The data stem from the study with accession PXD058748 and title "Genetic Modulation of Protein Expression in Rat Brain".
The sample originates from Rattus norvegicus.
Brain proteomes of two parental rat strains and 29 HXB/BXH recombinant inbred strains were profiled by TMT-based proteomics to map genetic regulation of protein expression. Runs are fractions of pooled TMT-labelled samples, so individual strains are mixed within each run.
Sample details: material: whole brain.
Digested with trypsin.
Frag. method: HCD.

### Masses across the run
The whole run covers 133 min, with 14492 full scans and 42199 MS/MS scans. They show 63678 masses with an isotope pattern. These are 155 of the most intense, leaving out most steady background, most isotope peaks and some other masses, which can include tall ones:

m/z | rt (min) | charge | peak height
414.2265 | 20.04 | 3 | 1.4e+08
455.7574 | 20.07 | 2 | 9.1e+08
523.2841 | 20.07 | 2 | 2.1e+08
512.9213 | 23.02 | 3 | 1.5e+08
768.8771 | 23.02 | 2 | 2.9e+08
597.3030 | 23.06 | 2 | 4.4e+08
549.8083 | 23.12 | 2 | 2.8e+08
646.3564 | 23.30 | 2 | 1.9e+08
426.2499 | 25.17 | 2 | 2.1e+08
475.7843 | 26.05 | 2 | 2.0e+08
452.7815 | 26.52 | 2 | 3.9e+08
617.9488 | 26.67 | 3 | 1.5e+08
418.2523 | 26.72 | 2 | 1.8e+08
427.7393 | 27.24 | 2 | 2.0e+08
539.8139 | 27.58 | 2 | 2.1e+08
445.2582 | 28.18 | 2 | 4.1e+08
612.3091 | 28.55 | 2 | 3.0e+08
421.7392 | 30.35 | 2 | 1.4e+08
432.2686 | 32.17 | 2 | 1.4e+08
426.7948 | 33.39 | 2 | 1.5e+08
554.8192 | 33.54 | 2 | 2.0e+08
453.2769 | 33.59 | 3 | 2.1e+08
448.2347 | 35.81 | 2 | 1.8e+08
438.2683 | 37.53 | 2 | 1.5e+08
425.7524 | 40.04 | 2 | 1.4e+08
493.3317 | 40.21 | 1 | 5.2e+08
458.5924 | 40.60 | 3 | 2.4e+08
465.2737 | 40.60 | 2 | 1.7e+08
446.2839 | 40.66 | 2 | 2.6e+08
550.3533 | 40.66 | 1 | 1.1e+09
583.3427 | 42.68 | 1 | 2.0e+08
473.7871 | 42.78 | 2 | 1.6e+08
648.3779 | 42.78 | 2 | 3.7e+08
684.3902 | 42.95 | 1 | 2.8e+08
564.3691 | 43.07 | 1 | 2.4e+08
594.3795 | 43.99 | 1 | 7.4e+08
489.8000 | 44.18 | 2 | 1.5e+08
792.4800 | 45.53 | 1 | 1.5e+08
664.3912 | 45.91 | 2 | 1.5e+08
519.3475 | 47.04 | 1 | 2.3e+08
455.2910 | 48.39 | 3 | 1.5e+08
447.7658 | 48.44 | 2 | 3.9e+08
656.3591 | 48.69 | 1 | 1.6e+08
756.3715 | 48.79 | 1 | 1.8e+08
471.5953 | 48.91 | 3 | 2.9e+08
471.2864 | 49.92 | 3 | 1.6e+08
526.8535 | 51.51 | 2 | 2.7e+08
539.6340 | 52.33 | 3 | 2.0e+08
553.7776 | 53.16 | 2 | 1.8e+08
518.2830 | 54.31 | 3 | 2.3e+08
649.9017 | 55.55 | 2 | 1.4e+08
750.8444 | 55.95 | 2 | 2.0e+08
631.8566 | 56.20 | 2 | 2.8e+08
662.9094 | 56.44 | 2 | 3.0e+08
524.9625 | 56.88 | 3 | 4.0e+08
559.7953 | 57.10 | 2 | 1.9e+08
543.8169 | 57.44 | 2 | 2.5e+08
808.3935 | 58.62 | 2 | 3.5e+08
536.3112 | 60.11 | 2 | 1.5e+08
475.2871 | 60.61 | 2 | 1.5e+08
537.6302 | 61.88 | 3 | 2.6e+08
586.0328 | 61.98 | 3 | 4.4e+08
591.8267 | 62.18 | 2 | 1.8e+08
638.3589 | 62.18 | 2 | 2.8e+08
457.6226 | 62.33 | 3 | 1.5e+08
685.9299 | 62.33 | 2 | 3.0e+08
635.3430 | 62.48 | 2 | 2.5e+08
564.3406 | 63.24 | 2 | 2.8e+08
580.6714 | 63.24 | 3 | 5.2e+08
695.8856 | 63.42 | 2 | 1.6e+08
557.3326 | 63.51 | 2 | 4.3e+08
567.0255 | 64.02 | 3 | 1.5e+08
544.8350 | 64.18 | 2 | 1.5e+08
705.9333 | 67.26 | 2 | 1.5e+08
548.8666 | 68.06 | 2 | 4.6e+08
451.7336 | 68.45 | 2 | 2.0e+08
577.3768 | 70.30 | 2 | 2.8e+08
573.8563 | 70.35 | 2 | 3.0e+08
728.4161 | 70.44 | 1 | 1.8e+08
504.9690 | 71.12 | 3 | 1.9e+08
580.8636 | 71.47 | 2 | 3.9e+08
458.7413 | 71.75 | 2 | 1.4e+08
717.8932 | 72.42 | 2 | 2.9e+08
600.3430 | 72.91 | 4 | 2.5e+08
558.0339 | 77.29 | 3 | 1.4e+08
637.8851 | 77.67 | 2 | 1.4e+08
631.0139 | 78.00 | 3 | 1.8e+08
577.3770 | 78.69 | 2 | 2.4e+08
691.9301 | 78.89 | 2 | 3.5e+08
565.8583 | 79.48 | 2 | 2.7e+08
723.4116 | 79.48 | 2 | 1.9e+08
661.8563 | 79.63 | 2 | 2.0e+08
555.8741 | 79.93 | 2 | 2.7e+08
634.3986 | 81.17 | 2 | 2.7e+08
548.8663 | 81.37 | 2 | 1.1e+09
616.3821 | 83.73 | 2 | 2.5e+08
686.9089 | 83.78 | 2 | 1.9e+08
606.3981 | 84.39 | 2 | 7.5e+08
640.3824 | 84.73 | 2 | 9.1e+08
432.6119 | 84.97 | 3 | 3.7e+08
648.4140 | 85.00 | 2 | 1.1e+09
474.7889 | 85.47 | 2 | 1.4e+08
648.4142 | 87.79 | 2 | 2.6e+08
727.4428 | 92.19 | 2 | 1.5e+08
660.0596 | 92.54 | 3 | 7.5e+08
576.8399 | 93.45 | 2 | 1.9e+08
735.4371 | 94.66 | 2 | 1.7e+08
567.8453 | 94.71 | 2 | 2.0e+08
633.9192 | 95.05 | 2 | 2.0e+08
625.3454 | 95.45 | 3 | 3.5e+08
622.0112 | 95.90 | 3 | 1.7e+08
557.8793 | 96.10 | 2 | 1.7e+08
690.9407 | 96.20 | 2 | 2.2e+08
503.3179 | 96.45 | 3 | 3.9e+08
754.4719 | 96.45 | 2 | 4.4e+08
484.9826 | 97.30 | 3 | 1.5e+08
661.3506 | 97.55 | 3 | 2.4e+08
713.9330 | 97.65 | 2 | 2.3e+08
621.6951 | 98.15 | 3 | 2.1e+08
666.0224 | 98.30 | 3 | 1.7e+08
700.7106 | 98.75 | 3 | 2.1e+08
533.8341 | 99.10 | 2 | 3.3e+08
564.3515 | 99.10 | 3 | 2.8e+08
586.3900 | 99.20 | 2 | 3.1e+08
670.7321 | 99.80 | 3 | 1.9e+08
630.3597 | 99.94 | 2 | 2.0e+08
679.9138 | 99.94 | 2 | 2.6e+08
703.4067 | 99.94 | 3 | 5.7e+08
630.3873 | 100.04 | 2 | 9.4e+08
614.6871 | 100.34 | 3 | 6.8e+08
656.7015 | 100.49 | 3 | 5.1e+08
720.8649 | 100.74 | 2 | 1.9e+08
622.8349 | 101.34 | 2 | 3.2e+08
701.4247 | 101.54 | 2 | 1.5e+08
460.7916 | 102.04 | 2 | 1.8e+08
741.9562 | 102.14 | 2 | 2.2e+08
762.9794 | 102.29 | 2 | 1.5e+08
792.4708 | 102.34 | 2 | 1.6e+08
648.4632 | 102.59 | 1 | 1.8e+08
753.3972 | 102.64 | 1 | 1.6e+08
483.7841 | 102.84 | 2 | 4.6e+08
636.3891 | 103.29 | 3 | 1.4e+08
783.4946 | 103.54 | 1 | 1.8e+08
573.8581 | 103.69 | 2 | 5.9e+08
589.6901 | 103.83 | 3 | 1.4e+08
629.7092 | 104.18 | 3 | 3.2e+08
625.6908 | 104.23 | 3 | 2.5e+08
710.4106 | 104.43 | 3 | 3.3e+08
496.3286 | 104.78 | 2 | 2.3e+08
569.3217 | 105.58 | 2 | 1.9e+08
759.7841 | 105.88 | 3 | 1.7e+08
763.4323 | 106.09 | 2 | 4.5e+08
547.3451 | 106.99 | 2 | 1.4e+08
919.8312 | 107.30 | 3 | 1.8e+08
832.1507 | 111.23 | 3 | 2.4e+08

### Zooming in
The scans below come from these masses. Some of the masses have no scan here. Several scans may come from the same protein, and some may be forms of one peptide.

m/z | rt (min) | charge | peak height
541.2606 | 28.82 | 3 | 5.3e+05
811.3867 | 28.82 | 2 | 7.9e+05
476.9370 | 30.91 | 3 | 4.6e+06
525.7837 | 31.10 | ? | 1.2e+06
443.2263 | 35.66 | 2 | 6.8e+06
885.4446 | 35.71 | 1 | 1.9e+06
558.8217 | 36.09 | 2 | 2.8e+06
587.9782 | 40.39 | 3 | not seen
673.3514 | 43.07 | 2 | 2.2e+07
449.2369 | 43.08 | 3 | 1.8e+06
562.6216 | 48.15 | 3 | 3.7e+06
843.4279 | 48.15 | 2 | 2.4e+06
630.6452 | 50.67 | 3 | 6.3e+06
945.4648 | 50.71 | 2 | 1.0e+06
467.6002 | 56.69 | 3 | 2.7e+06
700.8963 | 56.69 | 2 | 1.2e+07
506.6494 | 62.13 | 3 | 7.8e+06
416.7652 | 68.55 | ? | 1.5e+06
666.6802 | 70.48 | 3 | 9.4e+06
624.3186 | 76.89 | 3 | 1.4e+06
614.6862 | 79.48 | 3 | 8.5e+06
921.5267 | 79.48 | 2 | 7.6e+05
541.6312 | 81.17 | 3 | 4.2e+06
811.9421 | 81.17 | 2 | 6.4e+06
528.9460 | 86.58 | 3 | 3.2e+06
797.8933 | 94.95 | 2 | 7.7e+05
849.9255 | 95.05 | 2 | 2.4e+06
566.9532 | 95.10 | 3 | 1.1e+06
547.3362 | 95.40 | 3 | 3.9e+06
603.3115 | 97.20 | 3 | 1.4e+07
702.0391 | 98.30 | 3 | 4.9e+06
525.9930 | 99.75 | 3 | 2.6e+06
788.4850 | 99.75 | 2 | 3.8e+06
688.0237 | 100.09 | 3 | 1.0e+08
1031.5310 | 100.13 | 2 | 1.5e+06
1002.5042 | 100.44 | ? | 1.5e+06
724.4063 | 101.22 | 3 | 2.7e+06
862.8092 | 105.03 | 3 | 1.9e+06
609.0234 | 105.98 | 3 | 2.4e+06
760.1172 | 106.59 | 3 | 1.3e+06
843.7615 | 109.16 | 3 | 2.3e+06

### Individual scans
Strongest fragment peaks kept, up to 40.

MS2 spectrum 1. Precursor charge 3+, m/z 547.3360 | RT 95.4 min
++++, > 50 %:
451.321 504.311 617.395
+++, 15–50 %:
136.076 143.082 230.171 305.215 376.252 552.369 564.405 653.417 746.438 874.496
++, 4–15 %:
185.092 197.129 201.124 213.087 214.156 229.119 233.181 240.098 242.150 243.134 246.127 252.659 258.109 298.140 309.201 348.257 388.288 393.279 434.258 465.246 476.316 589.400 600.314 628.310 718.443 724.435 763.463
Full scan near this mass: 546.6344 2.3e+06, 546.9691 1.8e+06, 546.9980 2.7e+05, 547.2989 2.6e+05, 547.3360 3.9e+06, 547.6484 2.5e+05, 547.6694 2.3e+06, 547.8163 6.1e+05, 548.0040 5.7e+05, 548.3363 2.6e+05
Annotated peaks:
- 214.16: internal QL-CO
- 240.10: internal EQ-H2O
- 242.15: internal QL
- 243.13: internal LE
- 258.11: internal EQ
- 305.22: tag ion
- 348.26: a(1)
- 376.25: b(1)
- 451.32: y(1)
- 476.32: a(2)
- 504.31: b(2)
- 552.37: y(2)
- 589.40: a(3)
- 617.40: b(3)
- 653.42: y(3)
- 718.44: a(4)
- 746.44: b(4)
- 874.50: b(5)
Peptide call: (+304.21)-AQLEQLTTK(+304.21)
Certainty: 0.99
From: Retinaldehyde-binding protein 1 (Rlbp1, A6JC48)

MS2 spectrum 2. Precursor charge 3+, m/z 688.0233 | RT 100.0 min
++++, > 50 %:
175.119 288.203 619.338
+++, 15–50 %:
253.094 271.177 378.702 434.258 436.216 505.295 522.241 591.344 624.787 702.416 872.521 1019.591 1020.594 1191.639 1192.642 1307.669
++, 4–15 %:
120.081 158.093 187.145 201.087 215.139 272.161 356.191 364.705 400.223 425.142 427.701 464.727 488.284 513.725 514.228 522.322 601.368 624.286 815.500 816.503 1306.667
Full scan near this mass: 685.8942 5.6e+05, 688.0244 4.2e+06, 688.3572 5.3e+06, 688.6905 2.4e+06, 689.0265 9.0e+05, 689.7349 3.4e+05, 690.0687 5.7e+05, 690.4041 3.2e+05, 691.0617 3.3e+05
Annotated peaks:
- 120.08: imm(F)
- 158.09: y(1)-NH3
- 175.12: y(1)
- 187.15: internal IT-CO
- 201.09: internal AE
- 215.14: internal IT
- 253.09: internal HD
- 271.18: y(2)-NH3
- 272.16: internal GIT
- 288.20: y(2)
- 378.70: b(4)++
- 400.22: y(3)-NH3
- 425.14: internal HDGD
- 427.70: b(5)-NH3++
- 434.26: b(1)
- 436.22: b(5)++
- 464.73: b(6)++
- 488.28: y(4)
- 505.30: b(2)
- 513.73: b(7)-NH3++
- 514.23: b(7)-NH3++ isotope
- 522.24: b(7)++
- 591.34: a(3)
- 601.37: y(5)
- 619.34: b(3)
- 624.29: b(9)++
- 624.79: b(9)++ isotope
- 702.42: y(6)
- 815.50: y(7)
- 872.52: y(8)
- 1019.59: y(9)
- 1191.64: y(11)
- 1192.64: y(11) isotope
- 1306.67: y(12)
- 1307.67: y(12) isotope
Peptide call: (+304.21)-EANHDGDFGITLAELR
Certainty: 0.99
From: Plasma membrane calcium-transporting ATPase 1 (Atp2b1, P11505)

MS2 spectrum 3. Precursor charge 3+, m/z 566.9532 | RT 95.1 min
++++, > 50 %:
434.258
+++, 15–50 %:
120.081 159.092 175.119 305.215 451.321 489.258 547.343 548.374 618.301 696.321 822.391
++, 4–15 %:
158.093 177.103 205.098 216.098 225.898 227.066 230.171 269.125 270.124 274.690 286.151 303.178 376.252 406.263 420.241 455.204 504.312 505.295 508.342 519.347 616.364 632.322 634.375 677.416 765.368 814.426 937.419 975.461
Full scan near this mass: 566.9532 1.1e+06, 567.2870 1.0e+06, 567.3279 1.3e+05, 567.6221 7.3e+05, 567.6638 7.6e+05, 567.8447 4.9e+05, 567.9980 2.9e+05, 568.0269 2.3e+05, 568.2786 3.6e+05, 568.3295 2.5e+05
Annotated peaks:
- 120.08: imm(F)
- 158.09: y(1)-NH3
- 159.09: imm(W)
- 175.12: y(1)
- 177.10: internal GF-CO
- 205.10: internal GF
- 216.10: internal SQ
- 286.15: y(2)-NH3
- 303.18: y(2)
- 305.22: tag ion
- 406.26: a(1)
- 434.26: b(1)
- 489.26: y(3)
- 519.35: a(2)
- 547.34: b(2)
- 616.36: b(3)-H2O
- 618.30: y(4)
- 634.38: b(3)
- 765.37: y(5)
- 822.39: y(6)
- 937.42: y(7)
Peptide call: (+304.21)-EISQDGFEWQR
Certainty: 0.99
From: Microtubule-associated protein (Map4, A0A8I5ZRQ1)

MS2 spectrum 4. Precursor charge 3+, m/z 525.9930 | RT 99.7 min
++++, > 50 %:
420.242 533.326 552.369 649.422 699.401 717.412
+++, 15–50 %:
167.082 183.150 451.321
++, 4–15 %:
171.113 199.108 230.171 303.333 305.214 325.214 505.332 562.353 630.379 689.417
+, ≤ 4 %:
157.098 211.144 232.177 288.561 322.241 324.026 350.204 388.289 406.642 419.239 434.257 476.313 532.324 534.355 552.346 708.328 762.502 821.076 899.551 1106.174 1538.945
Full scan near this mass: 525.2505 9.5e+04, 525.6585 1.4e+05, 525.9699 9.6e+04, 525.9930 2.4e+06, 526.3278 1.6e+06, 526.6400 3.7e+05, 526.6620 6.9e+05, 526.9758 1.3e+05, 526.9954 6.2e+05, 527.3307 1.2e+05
Annotated peaks:
- 171.11: internal PT-CO
- 183.15: internal LP-CO
- 199.11: internal PT
- 211.14: internal LP
- 305.21: tag ion
- 325.21: y(3)++
- 420.24: b(1)
- 451.32: y(1)
- 505.33: a(2)
- 533.33: b(2)
- 534.36: y(2)-H2O
- 552.37: y(2)
- 630.38: b(3)
- 649.42: y(3)
- 689.42: a(4)
- 699.40: b(4)-H2O
- 717.41: b(4)
- 762.50: y(4)
Peptide call: (+304.21)-DLPSPLPTK(+304.21)
Certainty: 0.99
From: Cold shock domain-containing protein C2 (Csdc2, Q63430)

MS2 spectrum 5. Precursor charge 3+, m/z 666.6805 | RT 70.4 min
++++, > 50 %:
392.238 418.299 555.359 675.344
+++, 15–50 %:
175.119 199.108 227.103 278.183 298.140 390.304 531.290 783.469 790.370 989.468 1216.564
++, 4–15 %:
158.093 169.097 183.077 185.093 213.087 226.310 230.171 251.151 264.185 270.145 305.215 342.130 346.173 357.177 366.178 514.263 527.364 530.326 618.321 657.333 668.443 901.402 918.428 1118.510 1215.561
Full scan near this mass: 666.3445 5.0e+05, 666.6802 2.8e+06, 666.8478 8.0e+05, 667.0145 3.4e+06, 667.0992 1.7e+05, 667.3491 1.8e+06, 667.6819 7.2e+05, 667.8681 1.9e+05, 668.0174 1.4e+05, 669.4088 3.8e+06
Annotated peaks:
- 158.09: y(1)-NH3
- 169.10: internal PA
- 175.12: y(1)
- 185.09: internal SP
- 199.11: internal PE-CO
- 213.09: internal DP
- 227.10: internal PE
- 251.15: internal HI
- 270.15: internal PAT
- 278.18: b(2)++
- 298.14: internal PEA
- 305.22: tag ion
- 342.13: internal DPE
- 346.17: y(3)-NH3
- 357.18: internal SPAT
- 366.18: internal HID
- 390.30: a(1)
- 392.24: b(4)++
- 418.30: b(1)
- 514.26: y(5)-NH3
- 527.36: a(2)
- 531.29: y(5)
- 555.36: b(2)
- 618.32: y(6)
- 657.33: y(7)-H2O
- 668.44: b(3)
- 675.34: y(7)
- 783.47: b(4)
- 790.37: y(8)
- 901.40: y(9)-NH3
- 918.43: y(9)
- 989.47: y(10)
- 1118.51: y(11)
- 1215.56: y(12)
- 1216.56: y(12) isotope
Peptide call: (+304.21)-IHIDPEAQDGSPATSR
Certainty: 0.99
From: PDZ and LIM domain protein 4 (Pdlim4, P36202)

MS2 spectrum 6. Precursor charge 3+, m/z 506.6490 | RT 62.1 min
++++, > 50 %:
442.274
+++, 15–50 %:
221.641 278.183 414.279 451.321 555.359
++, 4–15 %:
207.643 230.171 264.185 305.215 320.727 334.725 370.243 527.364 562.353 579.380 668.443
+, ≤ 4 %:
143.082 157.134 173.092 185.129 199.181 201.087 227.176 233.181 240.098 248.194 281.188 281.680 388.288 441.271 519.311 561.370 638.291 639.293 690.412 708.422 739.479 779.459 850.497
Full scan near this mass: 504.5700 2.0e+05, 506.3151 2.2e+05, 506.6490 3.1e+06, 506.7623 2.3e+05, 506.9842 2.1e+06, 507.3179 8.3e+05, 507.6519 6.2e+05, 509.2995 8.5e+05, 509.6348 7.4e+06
Annotated peaks:
- 143.08: internal AA
- 157.13: internal LA-CO
- 173.09: internal AE-CO
- 185.13: internal LA
- 199.18: internal IL-CO
- 201.09: internal AE
- 221.64: b(1)++
- 227.18: internal IL
- 278.18: b(2)++
- 281.68: y(2)-NH3++
- 305.22: tag ion
- 334.73: b(3)++
- 370.24: b(4)++
- 414.28: a(1)
- 442.27: b(1)
- 451.32: y(1)
- 527.36: a(2)
- 555.36: b(2)
- 561.37: y(2)-H2O
- 562.35: y(2)-NH3
- 579.38: y(2)
- 668.44: b(3)
- 690.41: y(3)-H2O
- 708.42: y(3)
- 739.48: b(4)
- 779.46: y(4)
- 850.50: y(5)
Peptide call: (+304.21)-HILAAEQK(+304.21)
Certainty: 0.99
From: Exocyst complex component 5 (Exoc5, P97878)

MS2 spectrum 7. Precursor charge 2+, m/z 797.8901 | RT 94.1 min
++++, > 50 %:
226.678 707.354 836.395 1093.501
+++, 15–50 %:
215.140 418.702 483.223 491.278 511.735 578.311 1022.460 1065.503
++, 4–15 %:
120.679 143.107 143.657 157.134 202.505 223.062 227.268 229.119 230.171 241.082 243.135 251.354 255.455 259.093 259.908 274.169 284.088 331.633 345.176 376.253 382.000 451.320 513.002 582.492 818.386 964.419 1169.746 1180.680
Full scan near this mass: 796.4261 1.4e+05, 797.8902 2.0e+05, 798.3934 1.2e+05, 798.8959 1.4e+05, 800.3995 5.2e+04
Annotated peaks:
- 215.14: internal EL-CO
- 229.12: internal VE
- 241.08: internal EE-H2O
- 243.14: internal EL
- 259.09: internal EE
- 376.25: b(1)
- 491.28: b(2)
- 578.31: b(3)
- 707.35: b(4)
- 818.39: b(5)-H2O
- 836.40: b(5)
- 1022.46: b(7)
- 1065.50: a(8)
- 1093.50: b(8)
Peptide call: (+304.21)-ADSEEEGAVELAA
Certainty: 0.90
From: Cytoplasmic dynein 1 intermediate chain 1 (Dync1i1, Q63100)

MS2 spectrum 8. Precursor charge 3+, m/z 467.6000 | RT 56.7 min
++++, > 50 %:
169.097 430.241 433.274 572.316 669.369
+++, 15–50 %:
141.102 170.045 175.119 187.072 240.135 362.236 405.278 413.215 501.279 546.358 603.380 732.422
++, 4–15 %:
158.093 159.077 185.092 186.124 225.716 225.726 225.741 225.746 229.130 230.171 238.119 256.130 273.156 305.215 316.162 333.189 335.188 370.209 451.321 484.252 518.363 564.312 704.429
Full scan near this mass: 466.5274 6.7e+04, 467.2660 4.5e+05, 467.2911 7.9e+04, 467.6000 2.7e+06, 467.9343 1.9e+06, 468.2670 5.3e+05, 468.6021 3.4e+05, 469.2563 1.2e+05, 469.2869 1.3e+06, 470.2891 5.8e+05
Annotated peaks:
- 141.10: internal PA-CO
- 158.09: y(1)-NH3
- 159.08: internal SA
- 169.10: internal PA
- 175.12: y(1)
- 185.09: internal PS
- 187.07: internal GE
- 229.13: y(2)-NH3
- 238.12: internal APS-H2O
- 240.14: internal PAA
- 256.13: internal APS
- 305.22: tag ion
- 316.16: y(3)-NH3
- 333.19: y(3)
- 335.19: y(7)++
- 362.24: b(1)
- 405.28: a(2)
- 413.22: y(4)-NH3
- 430.24: y(4)
- 433.27: b(2)
- 484.25: y(5)-NH3
- 501.28: y(5)
- 518.36: a(3)
- 546.36: b(3)
- 572.32: y(6)
- 603.38: b(4)
- 669.37: y(7)
- 704.43: a(5)
- 732.42: b(5)
Peptide call: (+304.21)-GAIGEPAAPSAR
Certainty: 0.99
From: Centriole, cilia and spindle-associated protein (Ccsap, A0ABK0LGN9)

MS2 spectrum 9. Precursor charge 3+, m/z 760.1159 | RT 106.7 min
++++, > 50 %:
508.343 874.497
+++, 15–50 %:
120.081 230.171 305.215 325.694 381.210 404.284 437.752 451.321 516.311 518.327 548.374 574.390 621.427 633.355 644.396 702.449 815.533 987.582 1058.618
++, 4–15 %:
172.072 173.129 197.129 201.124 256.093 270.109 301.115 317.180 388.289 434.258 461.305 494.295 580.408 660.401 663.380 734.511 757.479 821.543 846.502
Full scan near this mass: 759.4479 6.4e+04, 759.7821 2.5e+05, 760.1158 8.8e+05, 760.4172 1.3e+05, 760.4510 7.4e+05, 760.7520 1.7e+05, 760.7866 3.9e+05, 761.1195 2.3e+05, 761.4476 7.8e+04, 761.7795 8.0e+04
Annotated peaks:
- 172.07: internal NG
- 173.13: internal SL-CO
- 201.12: internal SL
- 301.12: internal NGE
- 305.22: tag ion
- 404.28: b(1)
- 451.32: y(1)
- 508.34: y(2)
- 518.33: b(2)
- 621.43: y(3)
- 633.36: b(3)
- 734.51: y(4)
- 821.54: y(5)
- 846.50: a(5)
- 874.50: b(5)
- 987.58: b(6)
- 1058.62: b(7)
Peptide call: (+304.21)-VNDQLIAVNGESLLGK(+304.21)
Certainty: 0.99
From: Partitioning defective 3 homolog (Pard3, Q9Z340)

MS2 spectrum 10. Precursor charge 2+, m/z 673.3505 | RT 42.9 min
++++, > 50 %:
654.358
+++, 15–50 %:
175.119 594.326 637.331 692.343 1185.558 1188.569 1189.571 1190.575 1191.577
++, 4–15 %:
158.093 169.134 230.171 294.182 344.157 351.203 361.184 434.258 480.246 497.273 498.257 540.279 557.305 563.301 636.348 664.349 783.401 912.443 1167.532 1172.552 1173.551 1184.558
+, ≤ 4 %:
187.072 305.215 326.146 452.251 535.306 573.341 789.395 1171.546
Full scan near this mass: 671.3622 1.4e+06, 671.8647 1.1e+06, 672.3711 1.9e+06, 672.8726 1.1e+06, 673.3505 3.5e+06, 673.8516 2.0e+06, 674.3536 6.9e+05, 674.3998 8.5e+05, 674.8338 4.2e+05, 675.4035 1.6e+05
Annotated peaks:
- 158.09: y(1)-NH3
- 175.12: y(1)
- 187.07: internal GE
- 294.18: internal PPV
- 305.22: tag ion
- 344.16: y(3)-NH3
- 351.20: internal PPVG
- 361.18: y(3)
- 434.26: b(1)
- 480.25: internal PPVGE
- 535.31: a(2)
- 540.28: y(5)-NH3
- 557.31: y(5)
- 563.30: b(2)
- 636.35: y(6)-H2O
- 637.33: y(6)-NH3
- 654.36: y(6)
- 664.35: parent-H2O++
- 692.34: b(3)
- 783.40: y(7)
- 789.40: b(4)
- 912.44: y(8)
Peptide call: (+304.21)-EEEPPVGER
Certainty: 0.99
From: Centriole, cilia and spindle-associated protein (Ccsap, A0ABK0LGN9)

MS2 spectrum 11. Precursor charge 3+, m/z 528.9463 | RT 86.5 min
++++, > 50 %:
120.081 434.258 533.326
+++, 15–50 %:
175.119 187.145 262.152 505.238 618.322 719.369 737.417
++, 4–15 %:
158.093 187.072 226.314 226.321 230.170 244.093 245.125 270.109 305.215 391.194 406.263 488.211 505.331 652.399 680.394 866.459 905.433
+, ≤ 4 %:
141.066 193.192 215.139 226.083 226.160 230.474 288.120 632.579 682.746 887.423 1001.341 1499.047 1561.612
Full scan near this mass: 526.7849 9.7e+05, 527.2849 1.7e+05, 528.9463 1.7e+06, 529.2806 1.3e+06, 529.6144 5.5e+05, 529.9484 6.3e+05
Annotated peaks:
- 120.08: imm(F)
- 158.09: y(1)-NH3
- 175.12: y(1)
- 187.07: internal GE
- 187.15: internal TL-CO
- 215.14: internal TL
- 226.08: internal NE-H2O
- 244.09: internal NE
- 245.13: y(2)-NH3
- 262.15: y(2)
- 270.11: internal GET-H2O
- 288.12: internal GET
- 305.22: tag ion
- 391.19: y(3)
- 406.26: a(1)
- 434.26: b(1)
- 488.21: y(4)-NH3
- 505.24: y(4)
- 505.33: a(2)
- 533.33: b(2)
- 618.32: y(5)
- 652.40: a(3)
- 680.39: b(3)
- 719.37: y(6)
- 737.42: b(4)
- 866.46: b(5)
- 887.42: y(8)-H2O
- 905.43: y(8)
Peptide call: (+304.21)-EVFGETLNESR
Certainty: 0.99
From: Potassium channel tetramerization domain containing 16 (Kctd16, A0ABK0M5I7)

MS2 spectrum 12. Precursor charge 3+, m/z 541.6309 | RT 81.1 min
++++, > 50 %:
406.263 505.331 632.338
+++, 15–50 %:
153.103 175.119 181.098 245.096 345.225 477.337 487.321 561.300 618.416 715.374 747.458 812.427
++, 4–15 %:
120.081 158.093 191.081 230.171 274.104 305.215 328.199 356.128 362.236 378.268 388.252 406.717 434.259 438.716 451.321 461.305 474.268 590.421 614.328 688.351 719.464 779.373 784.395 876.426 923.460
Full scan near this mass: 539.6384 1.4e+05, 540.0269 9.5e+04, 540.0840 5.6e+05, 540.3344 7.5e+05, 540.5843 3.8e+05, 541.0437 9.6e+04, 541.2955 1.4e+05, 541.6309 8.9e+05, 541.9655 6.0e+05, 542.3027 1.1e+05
Annotated peaks:
- 158.09: y(1)-NH3
- 175.12: y(1)
- 245.10: internal PM(+15.99)
- 274.10: internal SEG
- 305.22: tag ion
- 328.20: y(3)-NH3
- 345.23: y(3)
- 378.27: a(1)
- 406.26: b(1)
- 406.72: y(8)-CH4SO++
- 438.72: y(8)++
- 474.27: y(4)
- 477.34: a(2)
- 487.32: b(2)-H2O
- 505.33: b(2)
- 561.30: y(5)
- 590.42: a(3)
- 614.33: y(6)-H2O
- 618.42: b(3)
- 632.34: y(6)
- 715.37: y(7)-CH4SO
- 719.46: a(4)
- 747.46: b(4)
- 779.37: y(7)
- 812.43: y(8)-CH4SO
- 876.43: y(8)
Peptide call: (+304.21)-TVIEPM(+15.99)ASEGLR
Certainty: 0.99
From: Plasma membrane calcium-transporting ATPase 1 (Atp2b1, P11505)

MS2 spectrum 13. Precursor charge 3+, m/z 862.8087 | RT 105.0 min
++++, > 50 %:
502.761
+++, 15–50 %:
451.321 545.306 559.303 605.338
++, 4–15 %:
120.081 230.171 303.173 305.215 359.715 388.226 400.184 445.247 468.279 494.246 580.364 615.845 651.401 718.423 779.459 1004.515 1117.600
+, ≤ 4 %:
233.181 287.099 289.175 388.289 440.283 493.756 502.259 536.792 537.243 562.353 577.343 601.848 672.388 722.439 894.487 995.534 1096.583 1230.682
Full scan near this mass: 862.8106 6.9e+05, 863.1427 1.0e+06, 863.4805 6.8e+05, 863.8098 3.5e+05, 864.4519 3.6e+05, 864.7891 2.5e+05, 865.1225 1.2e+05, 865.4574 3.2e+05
Annotated peaks:
- 120.08: imm(F)
- 287.10: internal GND
- 303.17: b(2)++
- 305.22: tag ion
- 359.72: b(3)++
- 388.23: b(4)++
- 400.18: internal LGND
- 440.28: a(1)
- 445.25: b(5)++
- 451.32: y(1)
- 468.28: b(1)
- 493.76: b(6)-H2O++
- 494.25: b(6)-NH3++
- 502.76: b(6)++
- 559.30: b(7)++
- 562.35: y(2)-H2O
- 577.34: a(2)
- 580.36: y(2)
- 605.34: b(2)
- 615.85: b(8)++
- 651.40: y(3)
- 672.39: b(9)++
- 718.42: b(3)
- 722.44: y(4)
- 779.46: y(5)
- 894.49: y(6)
- 995.53: y(7)
- 1004.52: b(6)
- 1096.58: y(8)
- 1117.60: b(7)
- 1230.68: b(8)
Peptide call: (+304.21)-YHLGNDIILFTTDGAAEK(+304.21)
Certainty: 0.99
From: Beta-galactosidase (Glb1, A6I3N5)

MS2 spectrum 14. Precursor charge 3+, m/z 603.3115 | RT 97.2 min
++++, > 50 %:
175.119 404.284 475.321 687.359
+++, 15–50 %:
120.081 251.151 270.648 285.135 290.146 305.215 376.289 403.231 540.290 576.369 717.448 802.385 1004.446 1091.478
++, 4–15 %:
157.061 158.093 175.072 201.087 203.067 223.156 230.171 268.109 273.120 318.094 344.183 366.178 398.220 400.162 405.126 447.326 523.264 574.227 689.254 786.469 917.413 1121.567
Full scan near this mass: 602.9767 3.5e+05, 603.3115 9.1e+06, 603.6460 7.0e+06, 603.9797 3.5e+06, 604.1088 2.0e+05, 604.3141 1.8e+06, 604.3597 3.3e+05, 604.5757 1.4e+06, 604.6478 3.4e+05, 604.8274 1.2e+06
Annotated peaks:
- 120.08: imm(F)
- 157.06: internal SS-H2O
- 158.09: y(1)-NH3
- 175.07: internal SS
- 175.12: y(1)
- 201.09: internal AE
- 203.07: internal SD
- 223.16: internal HL-CO
- 251.15: internal HL
- 270.65: y(4)++
- 273.12: y(2)-NH3
- 285.14: internal FH
- 290.15: y(2)
- 305.22: tag ion
- 318.09: internal SDD
- 344.18: y(5)++
- 366.18: internal HLD
- 376.29: a(1)
- 398.22: internal FHL
- 400.16: internal DFH
- 403.23: y(3)
- 404.28: b(1)
- 405.13: internal SSDD
- 447.33: a(2)
- 475.32: b(2)
- 523.26: y(4)-NH3
- 540.29: y(4)
- 576.37: a(3)
- 687.36: y(5)
- 717.45: b(4)
- 786.47: b(5)-H2O
- 802.39: y(6)
- 917.41: y(7)
- 1004.45: y(8)
- 1091.48: y(9)
- 1121.57: b(8)
Peptide call: (+304.21)-VAELSSDDFHLDR
Certainty: 0.99
From: Golgi apparatus protein 1 (Glg1, Q62638)

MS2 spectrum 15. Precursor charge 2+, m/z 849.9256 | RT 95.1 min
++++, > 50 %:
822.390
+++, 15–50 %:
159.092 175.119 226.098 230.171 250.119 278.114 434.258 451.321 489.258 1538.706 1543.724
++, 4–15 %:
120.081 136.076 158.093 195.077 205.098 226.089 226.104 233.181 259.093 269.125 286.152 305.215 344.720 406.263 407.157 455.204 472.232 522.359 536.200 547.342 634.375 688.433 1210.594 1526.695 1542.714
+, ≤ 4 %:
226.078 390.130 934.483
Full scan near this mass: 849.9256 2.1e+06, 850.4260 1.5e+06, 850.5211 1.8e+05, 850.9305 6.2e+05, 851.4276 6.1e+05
Same neutral mass as scan 3, in a different charge state and at about the same time. Recurring here: that scan's b(1), b(2), b(3), y(1), y(3) and y(6).
Annotated peaks:
- 120.08: imm(F)
- 158.09: y(1)-NH3
- 159.09: imm(W)
- 175.12: y(1)
- 205.10: internal GF
- 286.15: y(2)-NH3
- 305.22: tag ion
- 406.26: a(1)
- 434.26: b(1)
- 472.23: y(3)-NH3
- 489.26: y(3)
- 547.34: b(2)
- 634.38: b(3)
- 822.39: y(6)
- 934.48: b(6)
- 1210.59: b(8)
Peptide call: (+304.21)-EISQDGFEWQR
Certainty: 0.99
From: Microtubule-associated protein (Map4, A0A8I5ZRQ1)

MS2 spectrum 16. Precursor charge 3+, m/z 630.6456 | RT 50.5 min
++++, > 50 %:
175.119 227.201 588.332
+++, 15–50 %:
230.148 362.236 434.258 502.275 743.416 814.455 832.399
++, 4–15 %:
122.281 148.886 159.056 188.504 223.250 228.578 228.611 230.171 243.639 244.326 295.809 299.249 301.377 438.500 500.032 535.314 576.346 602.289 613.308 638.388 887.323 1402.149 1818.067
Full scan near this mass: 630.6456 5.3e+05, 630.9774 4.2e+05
Annotated peaks:
- 175.12: y(1)
- 362.24: b(1)
- 502.28: y(4)
- 588.33: b(3)
- 613.31: y(5)-NH3
- 743.42: y(6)
- 814.46: y(7)
- 832.40: b(5)
Peptide call: (+304.21)-GPEEDDEAIQAQQR
Certainty: 0.99
From: Evolutionarily conserved signaling intermediate in Toll pathway, mitochondrial (Ecsit, Q5XIC2)

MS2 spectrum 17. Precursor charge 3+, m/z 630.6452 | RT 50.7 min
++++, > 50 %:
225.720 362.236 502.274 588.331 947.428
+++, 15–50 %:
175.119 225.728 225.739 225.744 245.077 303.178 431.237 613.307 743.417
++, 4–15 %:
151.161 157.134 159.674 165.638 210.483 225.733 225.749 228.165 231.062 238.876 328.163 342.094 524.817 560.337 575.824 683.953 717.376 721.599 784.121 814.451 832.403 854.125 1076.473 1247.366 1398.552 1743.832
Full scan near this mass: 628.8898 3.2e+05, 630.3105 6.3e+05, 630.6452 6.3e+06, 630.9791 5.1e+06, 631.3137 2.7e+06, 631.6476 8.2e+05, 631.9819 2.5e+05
Same precursor as scan 16 and at about the same time. The peaks in common include that scan's b(1), b(3), b(5), y(1), y(4), y(6) and y(7).
Annotated peaks:
- 175.12: y(1)
- 231.06: internal DD
- 245.08: internal ED
- 303.18: y(2)
- 328.16: internal QAQ
- 362.24: b(1)
- 431.24: y(3)
- 502.27: y(4)
- 560.34: a(3)
- 588.33: b(3)
- 613.31: y(5)-NH3
- 717.38: b(4)
- 743.42: y(6)
- 814.45: y(7)
- 832.40: b(5)
- 947.43: b(6)
- 1076.47: b(7)
Peptide call: (+304.21)-GPEEDDEAIQAQQR
Certainty: 0.99
From: Evolutionarily conserved signaling intermediate in Toll pathway, mitochondrial (Ecsit, Q5XIC2)

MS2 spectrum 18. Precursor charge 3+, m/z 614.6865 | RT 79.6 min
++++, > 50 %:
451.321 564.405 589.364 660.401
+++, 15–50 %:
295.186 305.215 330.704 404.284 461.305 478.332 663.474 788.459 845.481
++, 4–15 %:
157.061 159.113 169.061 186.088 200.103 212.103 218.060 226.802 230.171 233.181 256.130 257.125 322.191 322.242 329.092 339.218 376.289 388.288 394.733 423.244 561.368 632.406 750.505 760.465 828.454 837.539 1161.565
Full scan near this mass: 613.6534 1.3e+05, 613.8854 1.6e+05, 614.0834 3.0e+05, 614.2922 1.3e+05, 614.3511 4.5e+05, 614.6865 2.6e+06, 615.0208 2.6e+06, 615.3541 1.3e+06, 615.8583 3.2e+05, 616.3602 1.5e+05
Annotated peaks:
- 186.09: internal GQ
- 200.10: internal QA
- 218.06: internal GC(+57.02)
- 257.13: internal GQA
- 305.22: tag ion
- 376.29: a(1)
- 404.28: b(1)
- 451.32: y(1)
- 461.31: b(2)
- 561.37: a(3)
- 564.41: y(2)
- 589.36: b(3)
- 632.41: a(4)
- 660.40: b(4)
- 663.47: y(3)
- 750.51: y(4)
- 760.47: a(5)
- 788.46: b(5)
- 828.45: b(6)-NH3
- 837.54: y(5)
- 845.48: b(6)
- 1161.57: b(9)-H2O
Peptide call: (+304.21)-VGQAQGC(+57.02)SSVLK(+304.21)
Certainty: 0.99
From: Syntaphilin (Snph, B5DF41)

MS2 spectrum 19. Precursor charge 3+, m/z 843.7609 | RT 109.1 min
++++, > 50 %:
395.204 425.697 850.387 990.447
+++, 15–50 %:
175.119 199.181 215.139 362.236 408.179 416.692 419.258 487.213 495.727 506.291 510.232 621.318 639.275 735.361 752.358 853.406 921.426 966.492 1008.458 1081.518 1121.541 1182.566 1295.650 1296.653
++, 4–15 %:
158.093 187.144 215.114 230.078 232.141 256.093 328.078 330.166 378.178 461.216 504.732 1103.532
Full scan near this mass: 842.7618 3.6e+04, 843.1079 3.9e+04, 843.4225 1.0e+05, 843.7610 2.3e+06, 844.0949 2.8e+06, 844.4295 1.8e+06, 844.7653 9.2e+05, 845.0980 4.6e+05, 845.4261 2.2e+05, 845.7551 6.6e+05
Annotated peaks:
- 158.09: y(1)-NH3
- 175.12: y(1)
- 187.14: internal IT-CO
- 215.11: y(2)-NH3
- 215.14: internal IT
- 230.08: internal DN
- 232.14: y(2)
- 330.17: internal ITD
- 362.24: b(1)
- 378.18: y(3)-NH3
- 395.20: y(3)
- 419.26: b(2)
- 506.29: b(3)
- 510.23: y(4)
- 621.32: b(4)
- 639.28: y(5)
- 735.36: b(5)
- 752.36: y(6)
- 850.39: b(6)
- 853.41: y(7)
- 921.43: b(7)
- 966.49: y(8)
- 990.45: b(8)-H2O
- 1008.46: b(8)
- 1081.52: y(9)
- 1103.53: b(9)-H2O
- 1121.54: b(9)
- 1182.57: y(10)
- 1295.65: y(11)
- 1296.65: y(11) isotope
Peptide call: (+304.21)-GGSDNDASLIITDLTLEDYGR
Certainty: 0.99
From: Hyaluronan and proteoglycan link protein 1 (Hapln1, P03994)

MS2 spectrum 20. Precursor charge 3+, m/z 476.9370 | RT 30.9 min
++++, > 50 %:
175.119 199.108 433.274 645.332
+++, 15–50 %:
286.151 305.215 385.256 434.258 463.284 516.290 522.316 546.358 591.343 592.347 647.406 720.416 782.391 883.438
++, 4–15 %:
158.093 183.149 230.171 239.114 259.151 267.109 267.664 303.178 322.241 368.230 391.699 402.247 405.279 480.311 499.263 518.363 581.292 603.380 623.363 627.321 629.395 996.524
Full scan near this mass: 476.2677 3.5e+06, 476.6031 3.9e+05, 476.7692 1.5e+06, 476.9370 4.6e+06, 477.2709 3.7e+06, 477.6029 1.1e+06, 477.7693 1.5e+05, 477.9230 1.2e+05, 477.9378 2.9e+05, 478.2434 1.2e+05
Annotated peaks:
- 158.09: y(1)-NH3
- 175.12: y(1)
- 239.11: internal TH
- 267.11: internal HE
- 286.15: y(2)-NH3
- 303.18: y(2)
- 305.22: tag ion
- 391.70: y(6)++
- 402.25: y(3)
- 405.28: a(1)
- 433.27: b(1)
- 499.26: y(4)-NH3
- 516.29: y(4)
- 518.36: a(2)
- 546.36: b(2)
- 627.32: y(5)-H2O
- 629.40: b(3)-H2O
- 645.33: y(5)
- 647.41: b(3)
- 782.39: y(6)
- 883.44: y(7)
- 996.52: y(8)
Peptide call: (+304.21)-QLTHENVQR
Certainty: 0.99
From: Splicing factor 3a, subunit 3 (Sf3a3, Q4KLI7)

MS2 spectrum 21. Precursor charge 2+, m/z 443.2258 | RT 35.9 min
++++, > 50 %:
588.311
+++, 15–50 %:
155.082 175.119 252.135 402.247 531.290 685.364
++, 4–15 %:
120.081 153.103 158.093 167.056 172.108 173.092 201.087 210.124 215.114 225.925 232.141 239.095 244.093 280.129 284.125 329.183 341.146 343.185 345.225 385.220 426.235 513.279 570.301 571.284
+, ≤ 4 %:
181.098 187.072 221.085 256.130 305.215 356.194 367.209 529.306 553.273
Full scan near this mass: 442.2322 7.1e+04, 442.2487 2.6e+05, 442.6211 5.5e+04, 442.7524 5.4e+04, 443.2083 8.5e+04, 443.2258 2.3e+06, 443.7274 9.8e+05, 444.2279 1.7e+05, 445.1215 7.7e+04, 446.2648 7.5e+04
Annotated peaks:
- 155.08: internal PG
- 158.09: y(1)-NH3
- 173.09: a(2)
- 175.12: y(1)
- 187.07: internal GE
- 201.09: b(2)
- 215.11: y(2)-NH3
- 232.14: y(2)
- 244.09: internal GEG
- 256.13: internal TPG
- 280.13: b(3)-H2O
- 284.13: internal PGE
- 341.15: internal PGEG
- 343.19: y(7)++
- 345.23: y(3)
- 385.22: y(4)-NH3
- 402.25: y(4)
- 513.28: y(5)-H2O
- 531.29: y(5)
- 570.30: y(6)-H2O
- 571.28: y(6)-NH3
- 588.31: y(6)
- 685.36: y(7)
Peptide call: (+42.01)-GTPGEGLGR
Certainty: 0.98
From: Putative hydrolase DDAH2 (Ddah2, Q6MG60)

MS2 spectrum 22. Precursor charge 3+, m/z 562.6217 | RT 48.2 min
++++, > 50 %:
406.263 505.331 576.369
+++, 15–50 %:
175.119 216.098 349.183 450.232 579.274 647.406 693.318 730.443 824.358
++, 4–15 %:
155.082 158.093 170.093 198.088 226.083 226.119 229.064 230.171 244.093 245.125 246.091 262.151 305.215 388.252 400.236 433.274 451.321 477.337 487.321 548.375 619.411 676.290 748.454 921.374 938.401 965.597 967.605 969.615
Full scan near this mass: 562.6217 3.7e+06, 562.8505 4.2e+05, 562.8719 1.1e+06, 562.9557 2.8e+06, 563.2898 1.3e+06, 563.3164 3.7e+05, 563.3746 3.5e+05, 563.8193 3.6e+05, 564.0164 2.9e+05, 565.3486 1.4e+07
Annotated peaks:
- 158.09: y(1)-NH3
- 175.12: y(1)
- 198.09: internal TN-H2O
- 216.10: internal TN
- 226.08: internal NE-H2O
- 244.09: internal NE
- 245.13: y(2)-NH3
- 246.09: internal NM
- 262.15: y(2)
- 305.22: tag ion
- 349.18: y(3)
- 406.26: b(1)
- 450.23: y(4)
- 477.34: a(2)
- 487.32: b(2)-H2O
- 505.33: b(2)
- 548.38: a(3)
- 576.37: b(3)
- 579.27: y(5)
- 619.41: a(4)
- 647.41: b(4)
- 676.29: y(6)-NH3
- 693.32: y(6)
- 730.44: b(5)-H2O
- 748.45: b(5)
- 824.36: y(7)
- 921.37: y(8)-NH3
- 938.40: y(8)
Peptide call: (+304.21)-TVAATNMNETSSR
Certainty: 0.99
From: Kinesin-like protein KIF1A (Kif1a, F1M4A4) (or a close relative)

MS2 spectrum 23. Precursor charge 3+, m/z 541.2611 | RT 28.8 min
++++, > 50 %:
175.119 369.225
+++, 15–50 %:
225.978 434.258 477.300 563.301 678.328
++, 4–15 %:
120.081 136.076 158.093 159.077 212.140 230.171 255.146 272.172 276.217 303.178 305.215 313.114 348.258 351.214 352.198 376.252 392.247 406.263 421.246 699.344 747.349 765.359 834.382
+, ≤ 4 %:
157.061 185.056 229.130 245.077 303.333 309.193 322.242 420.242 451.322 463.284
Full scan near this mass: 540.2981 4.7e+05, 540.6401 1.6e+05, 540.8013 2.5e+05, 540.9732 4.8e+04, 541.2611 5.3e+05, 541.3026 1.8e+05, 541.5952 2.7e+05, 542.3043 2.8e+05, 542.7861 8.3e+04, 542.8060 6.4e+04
Annotated peaks:
- 158.09: y(1)-NH3
- 159.08: internal SA
- 175.12: y(1)
- 245.08: internal ED
- 255.15: y(2)-NH3
- 272.17: y(2)
- 305.22: tag ion
- 351.21: y(3)-H2O
- 352.20: y(3)-NH3
- 369.23: y(3)
- 406.26: a(1)
- 434.26: b(1)
- 563.30: b(2)
- 678.33: b(3)
- 699.34: y(7)
- 747.35: b(4)-H2O
- 765.36: b(4)
- 834.38: b(5)-H2O
Peptide call: (+304.21)-EEDSSAGTGDPPR
Certainty: 0.99
From: Ubiquitin carboxyl-terminal hydrolase (Usp5, A6ILL7)

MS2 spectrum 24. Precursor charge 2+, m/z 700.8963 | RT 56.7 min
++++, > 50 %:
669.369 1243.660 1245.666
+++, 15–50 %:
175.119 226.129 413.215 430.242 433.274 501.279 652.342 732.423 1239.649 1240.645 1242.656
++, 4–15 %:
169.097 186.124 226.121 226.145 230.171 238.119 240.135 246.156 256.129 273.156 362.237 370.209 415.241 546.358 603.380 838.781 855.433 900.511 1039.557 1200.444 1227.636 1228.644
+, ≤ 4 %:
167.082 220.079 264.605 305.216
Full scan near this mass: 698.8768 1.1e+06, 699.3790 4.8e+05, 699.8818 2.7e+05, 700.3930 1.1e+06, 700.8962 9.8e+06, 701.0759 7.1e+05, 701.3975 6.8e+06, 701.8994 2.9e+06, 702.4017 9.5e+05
Same neutral mass as scan 8, at another charge and at about the same time. Recurring here: scan 8's b(2), b(3), b(4), b(5), y(1), y(4), y(5) and y(7).
Annotated peaks:
- 169.10: internal PA
- 175.12: y(1)
- 238.12: internal APS-H2O
- 240.14: internal PAA
- 246.16: y(2)
- 256.13: internal APS
- 305.22: tag ion
- 362.24: b(1)
- 413.22: y(4)-NH3
- 430.24: y(4)
- 433.27: b(2)
- 501.28: y(5)
- 546.36: b(3)
- 603.38: b(4)
- 652.34: y(7)-NH3
- 669.37: y(7)
- 732.42: b(5)
- 855.43: y(9)
- 900.51: b(7)
- 1039.56: y(11)
Peptide call: (+304.21)-GAIGEPAAPSAR
Certainty: 0.99
From: Centriole, cilia and spindle-associated protein (Ccsap, A0ABK0LGN9)

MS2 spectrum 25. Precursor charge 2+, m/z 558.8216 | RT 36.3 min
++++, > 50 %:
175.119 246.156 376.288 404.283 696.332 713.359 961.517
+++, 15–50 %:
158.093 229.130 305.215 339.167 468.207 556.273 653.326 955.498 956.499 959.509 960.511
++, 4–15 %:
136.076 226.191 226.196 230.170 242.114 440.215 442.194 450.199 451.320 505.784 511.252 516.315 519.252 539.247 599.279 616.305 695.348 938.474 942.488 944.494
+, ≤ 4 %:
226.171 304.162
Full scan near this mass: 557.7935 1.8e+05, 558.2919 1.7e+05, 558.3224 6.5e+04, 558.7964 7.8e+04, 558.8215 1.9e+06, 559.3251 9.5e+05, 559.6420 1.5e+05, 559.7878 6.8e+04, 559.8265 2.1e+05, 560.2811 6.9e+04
Annotated peaks:
- 158.09: y(1)-NH3
- 175.12: y(1)
- 229.13: y(2)-NH3
- 242.11: internal PGS
- 246.16: y(2)
- 305.22: tag ion
- 339.17: internal PPGS
- 376.29: a(1)
- 404.28: b(1)
- 442.19: internal PGSEA
- 468.21: internal PPGSE
- 519.25: y(5)
- 539.25: internal PPGSEA
- 599.28: y(6)-NH3
- 616.31: y(6)
- 695.35: y(7)-H2O
- 696.33: y(7)-NH3
- 713.36: y(7)
Peptide call: (+304.21)-VPPGSEAR
Certainty: 0.98
From: Protein-S-isoprenylcysteine O-methyltransferase (Icmt, Q9WVM4)

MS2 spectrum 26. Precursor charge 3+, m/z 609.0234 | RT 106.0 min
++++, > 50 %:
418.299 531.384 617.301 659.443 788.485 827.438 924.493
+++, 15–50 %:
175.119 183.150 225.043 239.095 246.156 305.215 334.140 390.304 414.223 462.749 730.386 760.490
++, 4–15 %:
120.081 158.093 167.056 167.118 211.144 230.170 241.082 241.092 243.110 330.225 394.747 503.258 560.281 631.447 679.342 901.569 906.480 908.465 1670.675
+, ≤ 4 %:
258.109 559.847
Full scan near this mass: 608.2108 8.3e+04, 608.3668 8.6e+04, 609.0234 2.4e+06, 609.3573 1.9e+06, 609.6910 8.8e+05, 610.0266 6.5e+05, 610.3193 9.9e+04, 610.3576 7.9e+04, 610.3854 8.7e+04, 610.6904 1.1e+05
Annotated peaks:
- 158.09: y(1)-NH3
- 175.12: y(1)
- 183.15: internal LP-CO
- 211.14: internal LP
- 243.11: internal GGGA
- 246.16: y(2)
- 258.11: internal QE
- 305.22: tag ion
- 390.30: a(1)
- 414.22: y(9)++
- 418.30: b(1)
- 462.75: y(10)++
- 503.26: y(5)
- 531.38: b(2)
- 560.28: y(6)
- 617.30: y(7)
- 631.45: a(3)
- 659.44: b(3)
- 730.39: y(8)
- 760.49: a(4)
- 788.49: b(4)
- 827.44: y(9)
- 901.57: b(5)
- 906.48: y(10)-H2O
- 924.49: y(10)
Peptide call: (+304.21)-ILQELPPLGGGAEAR
Certainty: 0.99
From: LanC-like protein 3 (Lancl3, D3ZG98)

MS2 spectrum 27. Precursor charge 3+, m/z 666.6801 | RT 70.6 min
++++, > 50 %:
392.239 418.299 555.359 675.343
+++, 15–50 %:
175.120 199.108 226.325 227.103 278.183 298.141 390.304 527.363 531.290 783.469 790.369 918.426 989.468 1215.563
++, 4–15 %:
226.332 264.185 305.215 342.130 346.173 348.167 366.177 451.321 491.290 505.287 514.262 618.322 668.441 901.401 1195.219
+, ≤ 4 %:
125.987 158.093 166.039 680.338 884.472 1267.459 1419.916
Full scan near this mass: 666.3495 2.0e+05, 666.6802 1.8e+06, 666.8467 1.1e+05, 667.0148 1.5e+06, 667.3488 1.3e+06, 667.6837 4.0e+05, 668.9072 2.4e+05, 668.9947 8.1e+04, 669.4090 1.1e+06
The same precursor as scan 5 and at about the same time. Shared peaks include scan 5's y(1), y(5), y(6), y(7), y(8), y(9), y(10) and y(12).
Annotated peaks:
- 158.09: y(1)-NH3
- 175.12: y(1)
- 199.11: internal PE-CO
- 227.10: internal PE
- 278.18: b(2)++
- 298.14: internal PEA
- 305.22: tag ion
- 342.13: internal DPE
- 346.17: y(3)-NH3
- 366.18: internal HID
- 390.30: a(1)
- 392.24: b(4)++
- 418.30: b(1)
- 505.29: b(6)++
- 514.26: y(5)-NH3
- 527.36: a(2)
- 531.29: y(5)
- 555.36: b(2)
- 618.32: y(6)
- 668.44: b(3)
- 675.34: y(7)
- 783.47: b(4)
- 790.37: y(8)
- 901.40: y(9)-NH3
- 918.43: y(9)
- 989.47: y(10)
- 1215.56: y(12)
Peptide call: (+304.21)-IHIDPEAQDGSPATSR
Certainty: 0.99
From: PDZ and LIM domain protein 4 (Pdlim4, P36202)

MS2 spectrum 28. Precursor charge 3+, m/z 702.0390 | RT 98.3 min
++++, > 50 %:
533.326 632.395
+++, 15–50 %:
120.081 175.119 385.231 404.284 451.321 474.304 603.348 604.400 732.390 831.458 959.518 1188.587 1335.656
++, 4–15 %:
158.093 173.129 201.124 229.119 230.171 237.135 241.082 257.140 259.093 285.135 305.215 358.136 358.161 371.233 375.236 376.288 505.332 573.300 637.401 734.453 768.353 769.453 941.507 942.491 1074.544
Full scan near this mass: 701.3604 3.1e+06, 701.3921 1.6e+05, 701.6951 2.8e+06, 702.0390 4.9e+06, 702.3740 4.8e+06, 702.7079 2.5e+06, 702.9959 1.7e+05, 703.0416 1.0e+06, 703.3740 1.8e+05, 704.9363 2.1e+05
Annotated peaks:
- 120.08: imm(F)
- 158.09: y(1)-NH3
- 173.13: internal SI-CO
- 175.12: y(1)
- 201.12: internal SI
- 229.12: internal EV
- 237.14: internal VH
- 241.08: internal EE-H2O
- 257.14: internal HF-CO
- 259.09: internal EE
- 285.14: internal HF
- 305.22: tag ion
- 358.14: internal NDQ
- 358.16: internal VEE
- 375.24: y(3)
- 376.29: a(1)
- 385.23: b(4)++
- 404.28: b(1)
- 474.30: y(4)
- 505.33: a(2)
- 533.33: b(2)
- 573.30: b(7)++
- 603.35: y(5)
- 604.40: a(3)
- 632.40: b(3)
- 732.39: y(6)
- 769.45: b(4)
- 831.46: y(7)
- 941.51: y(8)-H2O
- 942.49: y(8)-NH3
- 959.52: y(8)
- 1074.54: y(9)
- 1188.59: y(10)
- 1335.66: y(11)
Peptide call: (+304.21)-VEVHFNDQVEEVSIR
Certainty: 0.99
From: Tubulin-specific chaperone cofactor E-like protein (Tbcel, Q5PQJ7)

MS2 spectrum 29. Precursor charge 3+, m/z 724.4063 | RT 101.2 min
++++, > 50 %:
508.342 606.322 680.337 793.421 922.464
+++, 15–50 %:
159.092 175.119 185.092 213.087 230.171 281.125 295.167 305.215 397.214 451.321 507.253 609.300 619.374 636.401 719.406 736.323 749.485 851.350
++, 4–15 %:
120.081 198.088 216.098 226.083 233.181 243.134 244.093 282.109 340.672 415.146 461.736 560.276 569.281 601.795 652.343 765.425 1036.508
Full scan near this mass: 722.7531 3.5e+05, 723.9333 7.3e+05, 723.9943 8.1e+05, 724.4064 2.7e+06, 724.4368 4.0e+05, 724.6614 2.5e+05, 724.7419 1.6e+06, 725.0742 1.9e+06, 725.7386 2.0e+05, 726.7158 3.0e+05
Annotated peaks:
- 198.09: internal NT-H2O
- 216.10: internal NT
- 226.08: internal EN-H2O
- 243.13: internal LE
- 244.09: internal EN
- 305.22: tag ion
- 451.32: y(1)
- 508.34: y(2)
- 609.30: b(3)
- 619.37: y(3)-NH3
- 636.40: y(3)
- 652.34: a(4)
- 680.34: b(4)
- 749.49: y(4)
- 765.43: a(5)
- 793.42: b(5)
- 922.46: b(6)
- 1036.51: b(7)
Peptide call: (+304.21)-SGC(+57.02)ALENTTAILQGK(+304.21)
Certainty: 0.99
From: Threonylcarbamoyl-AMP synthase (Yrdc, Q499R4)
Another precursor seems to contribute: (+304.21)-WDLPDSDWDNDSSSAR, charge 3, m/z 724.00; its peaks: y(1) 175.12, y(5) 507.25, b(2) 606.32, b(3) 719.41, y(7) 736.32, y(8) 851.35

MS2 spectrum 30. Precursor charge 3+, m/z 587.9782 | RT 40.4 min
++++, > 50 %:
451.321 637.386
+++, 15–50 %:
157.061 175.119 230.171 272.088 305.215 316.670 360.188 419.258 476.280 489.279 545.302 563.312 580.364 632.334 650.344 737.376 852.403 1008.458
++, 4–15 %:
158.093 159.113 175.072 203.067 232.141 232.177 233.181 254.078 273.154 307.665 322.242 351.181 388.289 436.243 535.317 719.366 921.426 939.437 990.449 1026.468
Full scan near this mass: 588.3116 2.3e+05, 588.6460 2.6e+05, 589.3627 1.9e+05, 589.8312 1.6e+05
Annotated peaks:
- 157.06: internal SS-H2O
- 175.07: internal SS
- 203.07: internal SD
- 305.22: tag ion
- 419.26: b(1)
- 451.32: y(1)
- 476.28: b(2)
- 535.32: a(3)
- 545.30: b(3)-H2O
- 563.31: b(3)
- 580.36: y(2)
- 632.33: b(4)-H2O
- 637.39: y(3)
- 650.34: b(4)
- 719.37: b(5)-H2O
- 737.38: b(5)
- 852.40: b(6)
- 921.43: b(7)-H2O
- 939.44: b(7)
- 1008.46: b(8)-H2O
- 1026.47: b(8)
Peptide call: (+304.21)-NGSSSDSSVGEK(+304.21)
Certainty: 0.99
From: Serine/threonine-protein kinase WNK1 (Wnk1, Q9JIH7)

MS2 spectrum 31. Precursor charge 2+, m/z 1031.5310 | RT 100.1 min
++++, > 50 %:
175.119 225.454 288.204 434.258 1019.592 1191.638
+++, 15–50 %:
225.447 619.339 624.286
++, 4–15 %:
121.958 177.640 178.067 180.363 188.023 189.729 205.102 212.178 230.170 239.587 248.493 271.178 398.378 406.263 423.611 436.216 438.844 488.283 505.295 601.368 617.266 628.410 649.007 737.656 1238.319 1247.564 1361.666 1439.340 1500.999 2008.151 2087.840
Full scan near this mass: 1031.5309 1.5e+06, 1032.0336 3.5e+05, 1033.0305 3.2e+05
The same neutral mass as scan 2, in a different charge state and at about the same time. Recurring here: that scan's b(3), b(9)++, y(1), y(2), y(4), y(5), y(9) and y(11).
Annotated peaks:
- 175.12: y(1)
- 271.18: y(2)-NH3
- 288.20: y(2)
- 406.26: a(1)
- 434.26: b(1)
- 488.28: y(4)
- 505.30: b(2)
- 601.37: y(5)
- 619.34: b(3)
- 624.29: b(9)++
- 1019.59: y(9)
- 1191.64: y(11)
- 1247.56: b(9)
Peptide call: (+304.21)-EANHDGDFGITLAELR
Certainty: 0.99
From: Plasma membrane calcium-transporting ATPase 1 (Atp2b1, P11505)

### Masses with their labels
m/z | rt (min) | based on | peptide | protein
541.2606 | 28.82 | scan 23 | (+304.21)-EEDSSAGTGDPPR | Usp5
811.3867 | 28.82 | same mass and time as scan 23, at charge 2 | (+304.21)-EEDSSAGTGDPPR | Usp5
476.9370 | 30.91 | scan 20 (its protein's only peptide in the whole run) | (+304.21)-QLTHENVQR | Sf3a3 (rests on one peptide)
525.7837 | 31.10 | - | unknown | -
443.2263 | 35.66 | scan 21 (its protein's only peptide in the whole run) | (+42.01)-GTPGEGLGR | Ddah2 (rests on one peptide)
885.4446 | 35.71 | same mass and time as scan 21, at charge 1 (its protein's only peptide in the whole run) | (+42.01)-GTPGEGLGR | Ddah2 (rests on one peptide)
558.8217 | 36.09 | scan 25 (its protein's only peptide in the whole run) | (+304.21)-VPPGSEAR | Icmt (rests on one peptide)
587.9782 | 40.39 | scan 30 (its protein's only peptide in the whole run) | (+304.21)-NGSSSDSSVGEK(+304.21) | Wnk1 (rests on one peptide)
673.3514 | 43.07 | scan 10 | (+304.21)-EEEPPVGER | Ccsap
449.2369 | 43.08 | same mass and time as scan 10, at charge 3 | (+304.21)-EEEPPVGER | Ccsap
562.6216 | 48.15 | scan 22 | (+304.21)-TVAATNMNETSSR | Kif1a (or a close relative)
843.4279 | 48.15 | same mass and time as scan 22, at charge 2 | (+304.21)-TVAATNMNETSSR | Kif1a (or a close relative)
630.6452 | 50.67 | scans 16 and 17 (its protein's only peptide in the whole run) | (+304.21)-GPEEDDEAIQAQQR | Ecsit (rests on one peptide)
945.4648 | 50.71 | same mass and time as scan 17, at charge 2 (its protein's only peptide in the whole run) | (+304.21)-GPEEDDEAIQAQQR | Ecsit (rests on one peptide)
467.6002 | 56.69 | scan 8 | (+304.21)-GAIGEPAAPSAR | Ccsap
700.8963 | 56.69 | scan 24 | (+304.21)-GAIGEPAAPSAR | Ccsap
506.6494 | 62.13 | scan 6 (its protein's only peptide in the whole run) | (+304.21)-HILAAEQK(+304.21) | Exoc5 (rests on one peptide)
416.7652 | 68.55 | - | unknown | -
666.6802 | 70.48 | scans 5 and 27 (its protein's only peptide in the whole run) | (+304.21)-IHIDPEAQDGSPATSR | Pdlim4 (rests on one peptide)
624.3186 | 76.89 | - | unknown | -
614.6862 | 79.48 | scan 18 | (+304.21)-VGQAQGC(+57.02)SSVLK(+304.21) | Snph
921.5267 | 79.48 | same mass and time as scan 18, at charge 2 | (+304.21)-VGQAQGC(+57.02)SSVLK(+304.21) | Snph
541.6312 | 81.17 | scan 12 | (+304.21)-TVIEPM(+15.99)ASEGLR | Atp2b1
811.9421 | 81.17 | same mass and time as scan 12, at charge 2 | (+304.21)-TVIEPM(+15.99)ASEGLR | Atp2b1
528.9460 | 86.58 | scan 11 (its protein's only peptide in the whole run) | (+304.21)-EVFGETLNESR | Kctd16 (rests on one peptide)
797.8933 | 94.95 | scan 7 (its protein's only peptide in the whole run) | (+304.21)-ADSEEEGAVELAA | Dync1i1 (rests on one peptide)
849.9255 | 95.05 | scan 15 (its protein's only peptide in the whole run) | (+304.21)-EISQDGFEWQR | Map4 (rests on one peptide)
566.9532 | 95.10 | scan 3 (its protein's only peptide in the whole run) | (+304.21)-EISQDGFEWQR | Map4 (rests on one peptide)
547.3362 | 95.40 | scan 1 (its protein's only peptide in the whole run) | (+304.21)-AQLEQLTTK(+304.21) | Rlbp1 (rests on one peptide)
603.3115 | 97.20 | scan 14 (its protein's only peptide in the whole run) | (+304.21)-VAELSSDDFHLDR | Glg1 (rests on one peptide)
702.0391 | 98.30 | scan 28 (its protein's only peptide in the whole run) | (+304.21)-VEVHFNDQVEEVSIR | Tbcel (rests on one peptide)
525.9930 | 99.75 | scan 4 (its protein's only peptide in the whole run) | (+304.21)-DLPSPLPTK(+304.21) | Csdc2 (rests on one peptide)
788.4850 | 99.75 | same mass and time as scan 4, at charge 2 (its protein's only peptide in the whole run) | (+304.21)-DLPSPLPTK(+304.21) | Csdc2 (rests on one peptide)
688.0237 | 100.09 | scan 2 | (+304.21)-EANHDGDFGITLAELR | Atp2b1
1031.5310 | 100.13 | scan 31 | (+304.21)-EANHDGDFGITLAELR | Atp2b1
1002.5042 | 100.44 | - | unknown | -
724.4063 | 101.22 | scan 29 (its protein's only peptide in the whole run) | (+304.21)-SGC(+57.02)ALENTTAILQGK(+304.21) | Yrdc (rests on one peptide)
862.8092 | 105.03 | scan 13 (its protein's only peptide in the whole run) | (+304.21)-YHLGNDIILFTTDGAAEK(+304.21) | Glb1 (rests on one peptide)
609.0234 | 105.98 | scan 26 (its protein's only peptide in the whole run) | (+304.21)-ILQELPPLGGGAEAR | Lancl3 (rests on one peptide)
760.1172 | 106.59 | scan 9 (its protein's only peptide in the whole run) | (+304.21)-VNDQLIAVNGESLLGK(+304.21) | Pard3 (rests on one peptide)
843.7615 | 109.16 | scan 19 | (+304.21)-GGSDNDASLIITDLTLEDYGR | Hapln1

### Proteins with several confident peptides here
- Scans 2, 12 and 31: 2 peptides of Plasma membrane calcium-transporting ATPase 1 (Atp2b1, P11505). These scans cover residues 20-35 and 635-646 of its 1220 residues.
- Scans 8, 10 and 24: 2 peptides of Centriole, cilia and spindle-associated protein (Ccsap, A0ABK0LGN9). These scans cover residues 165-185 of its 347 residues.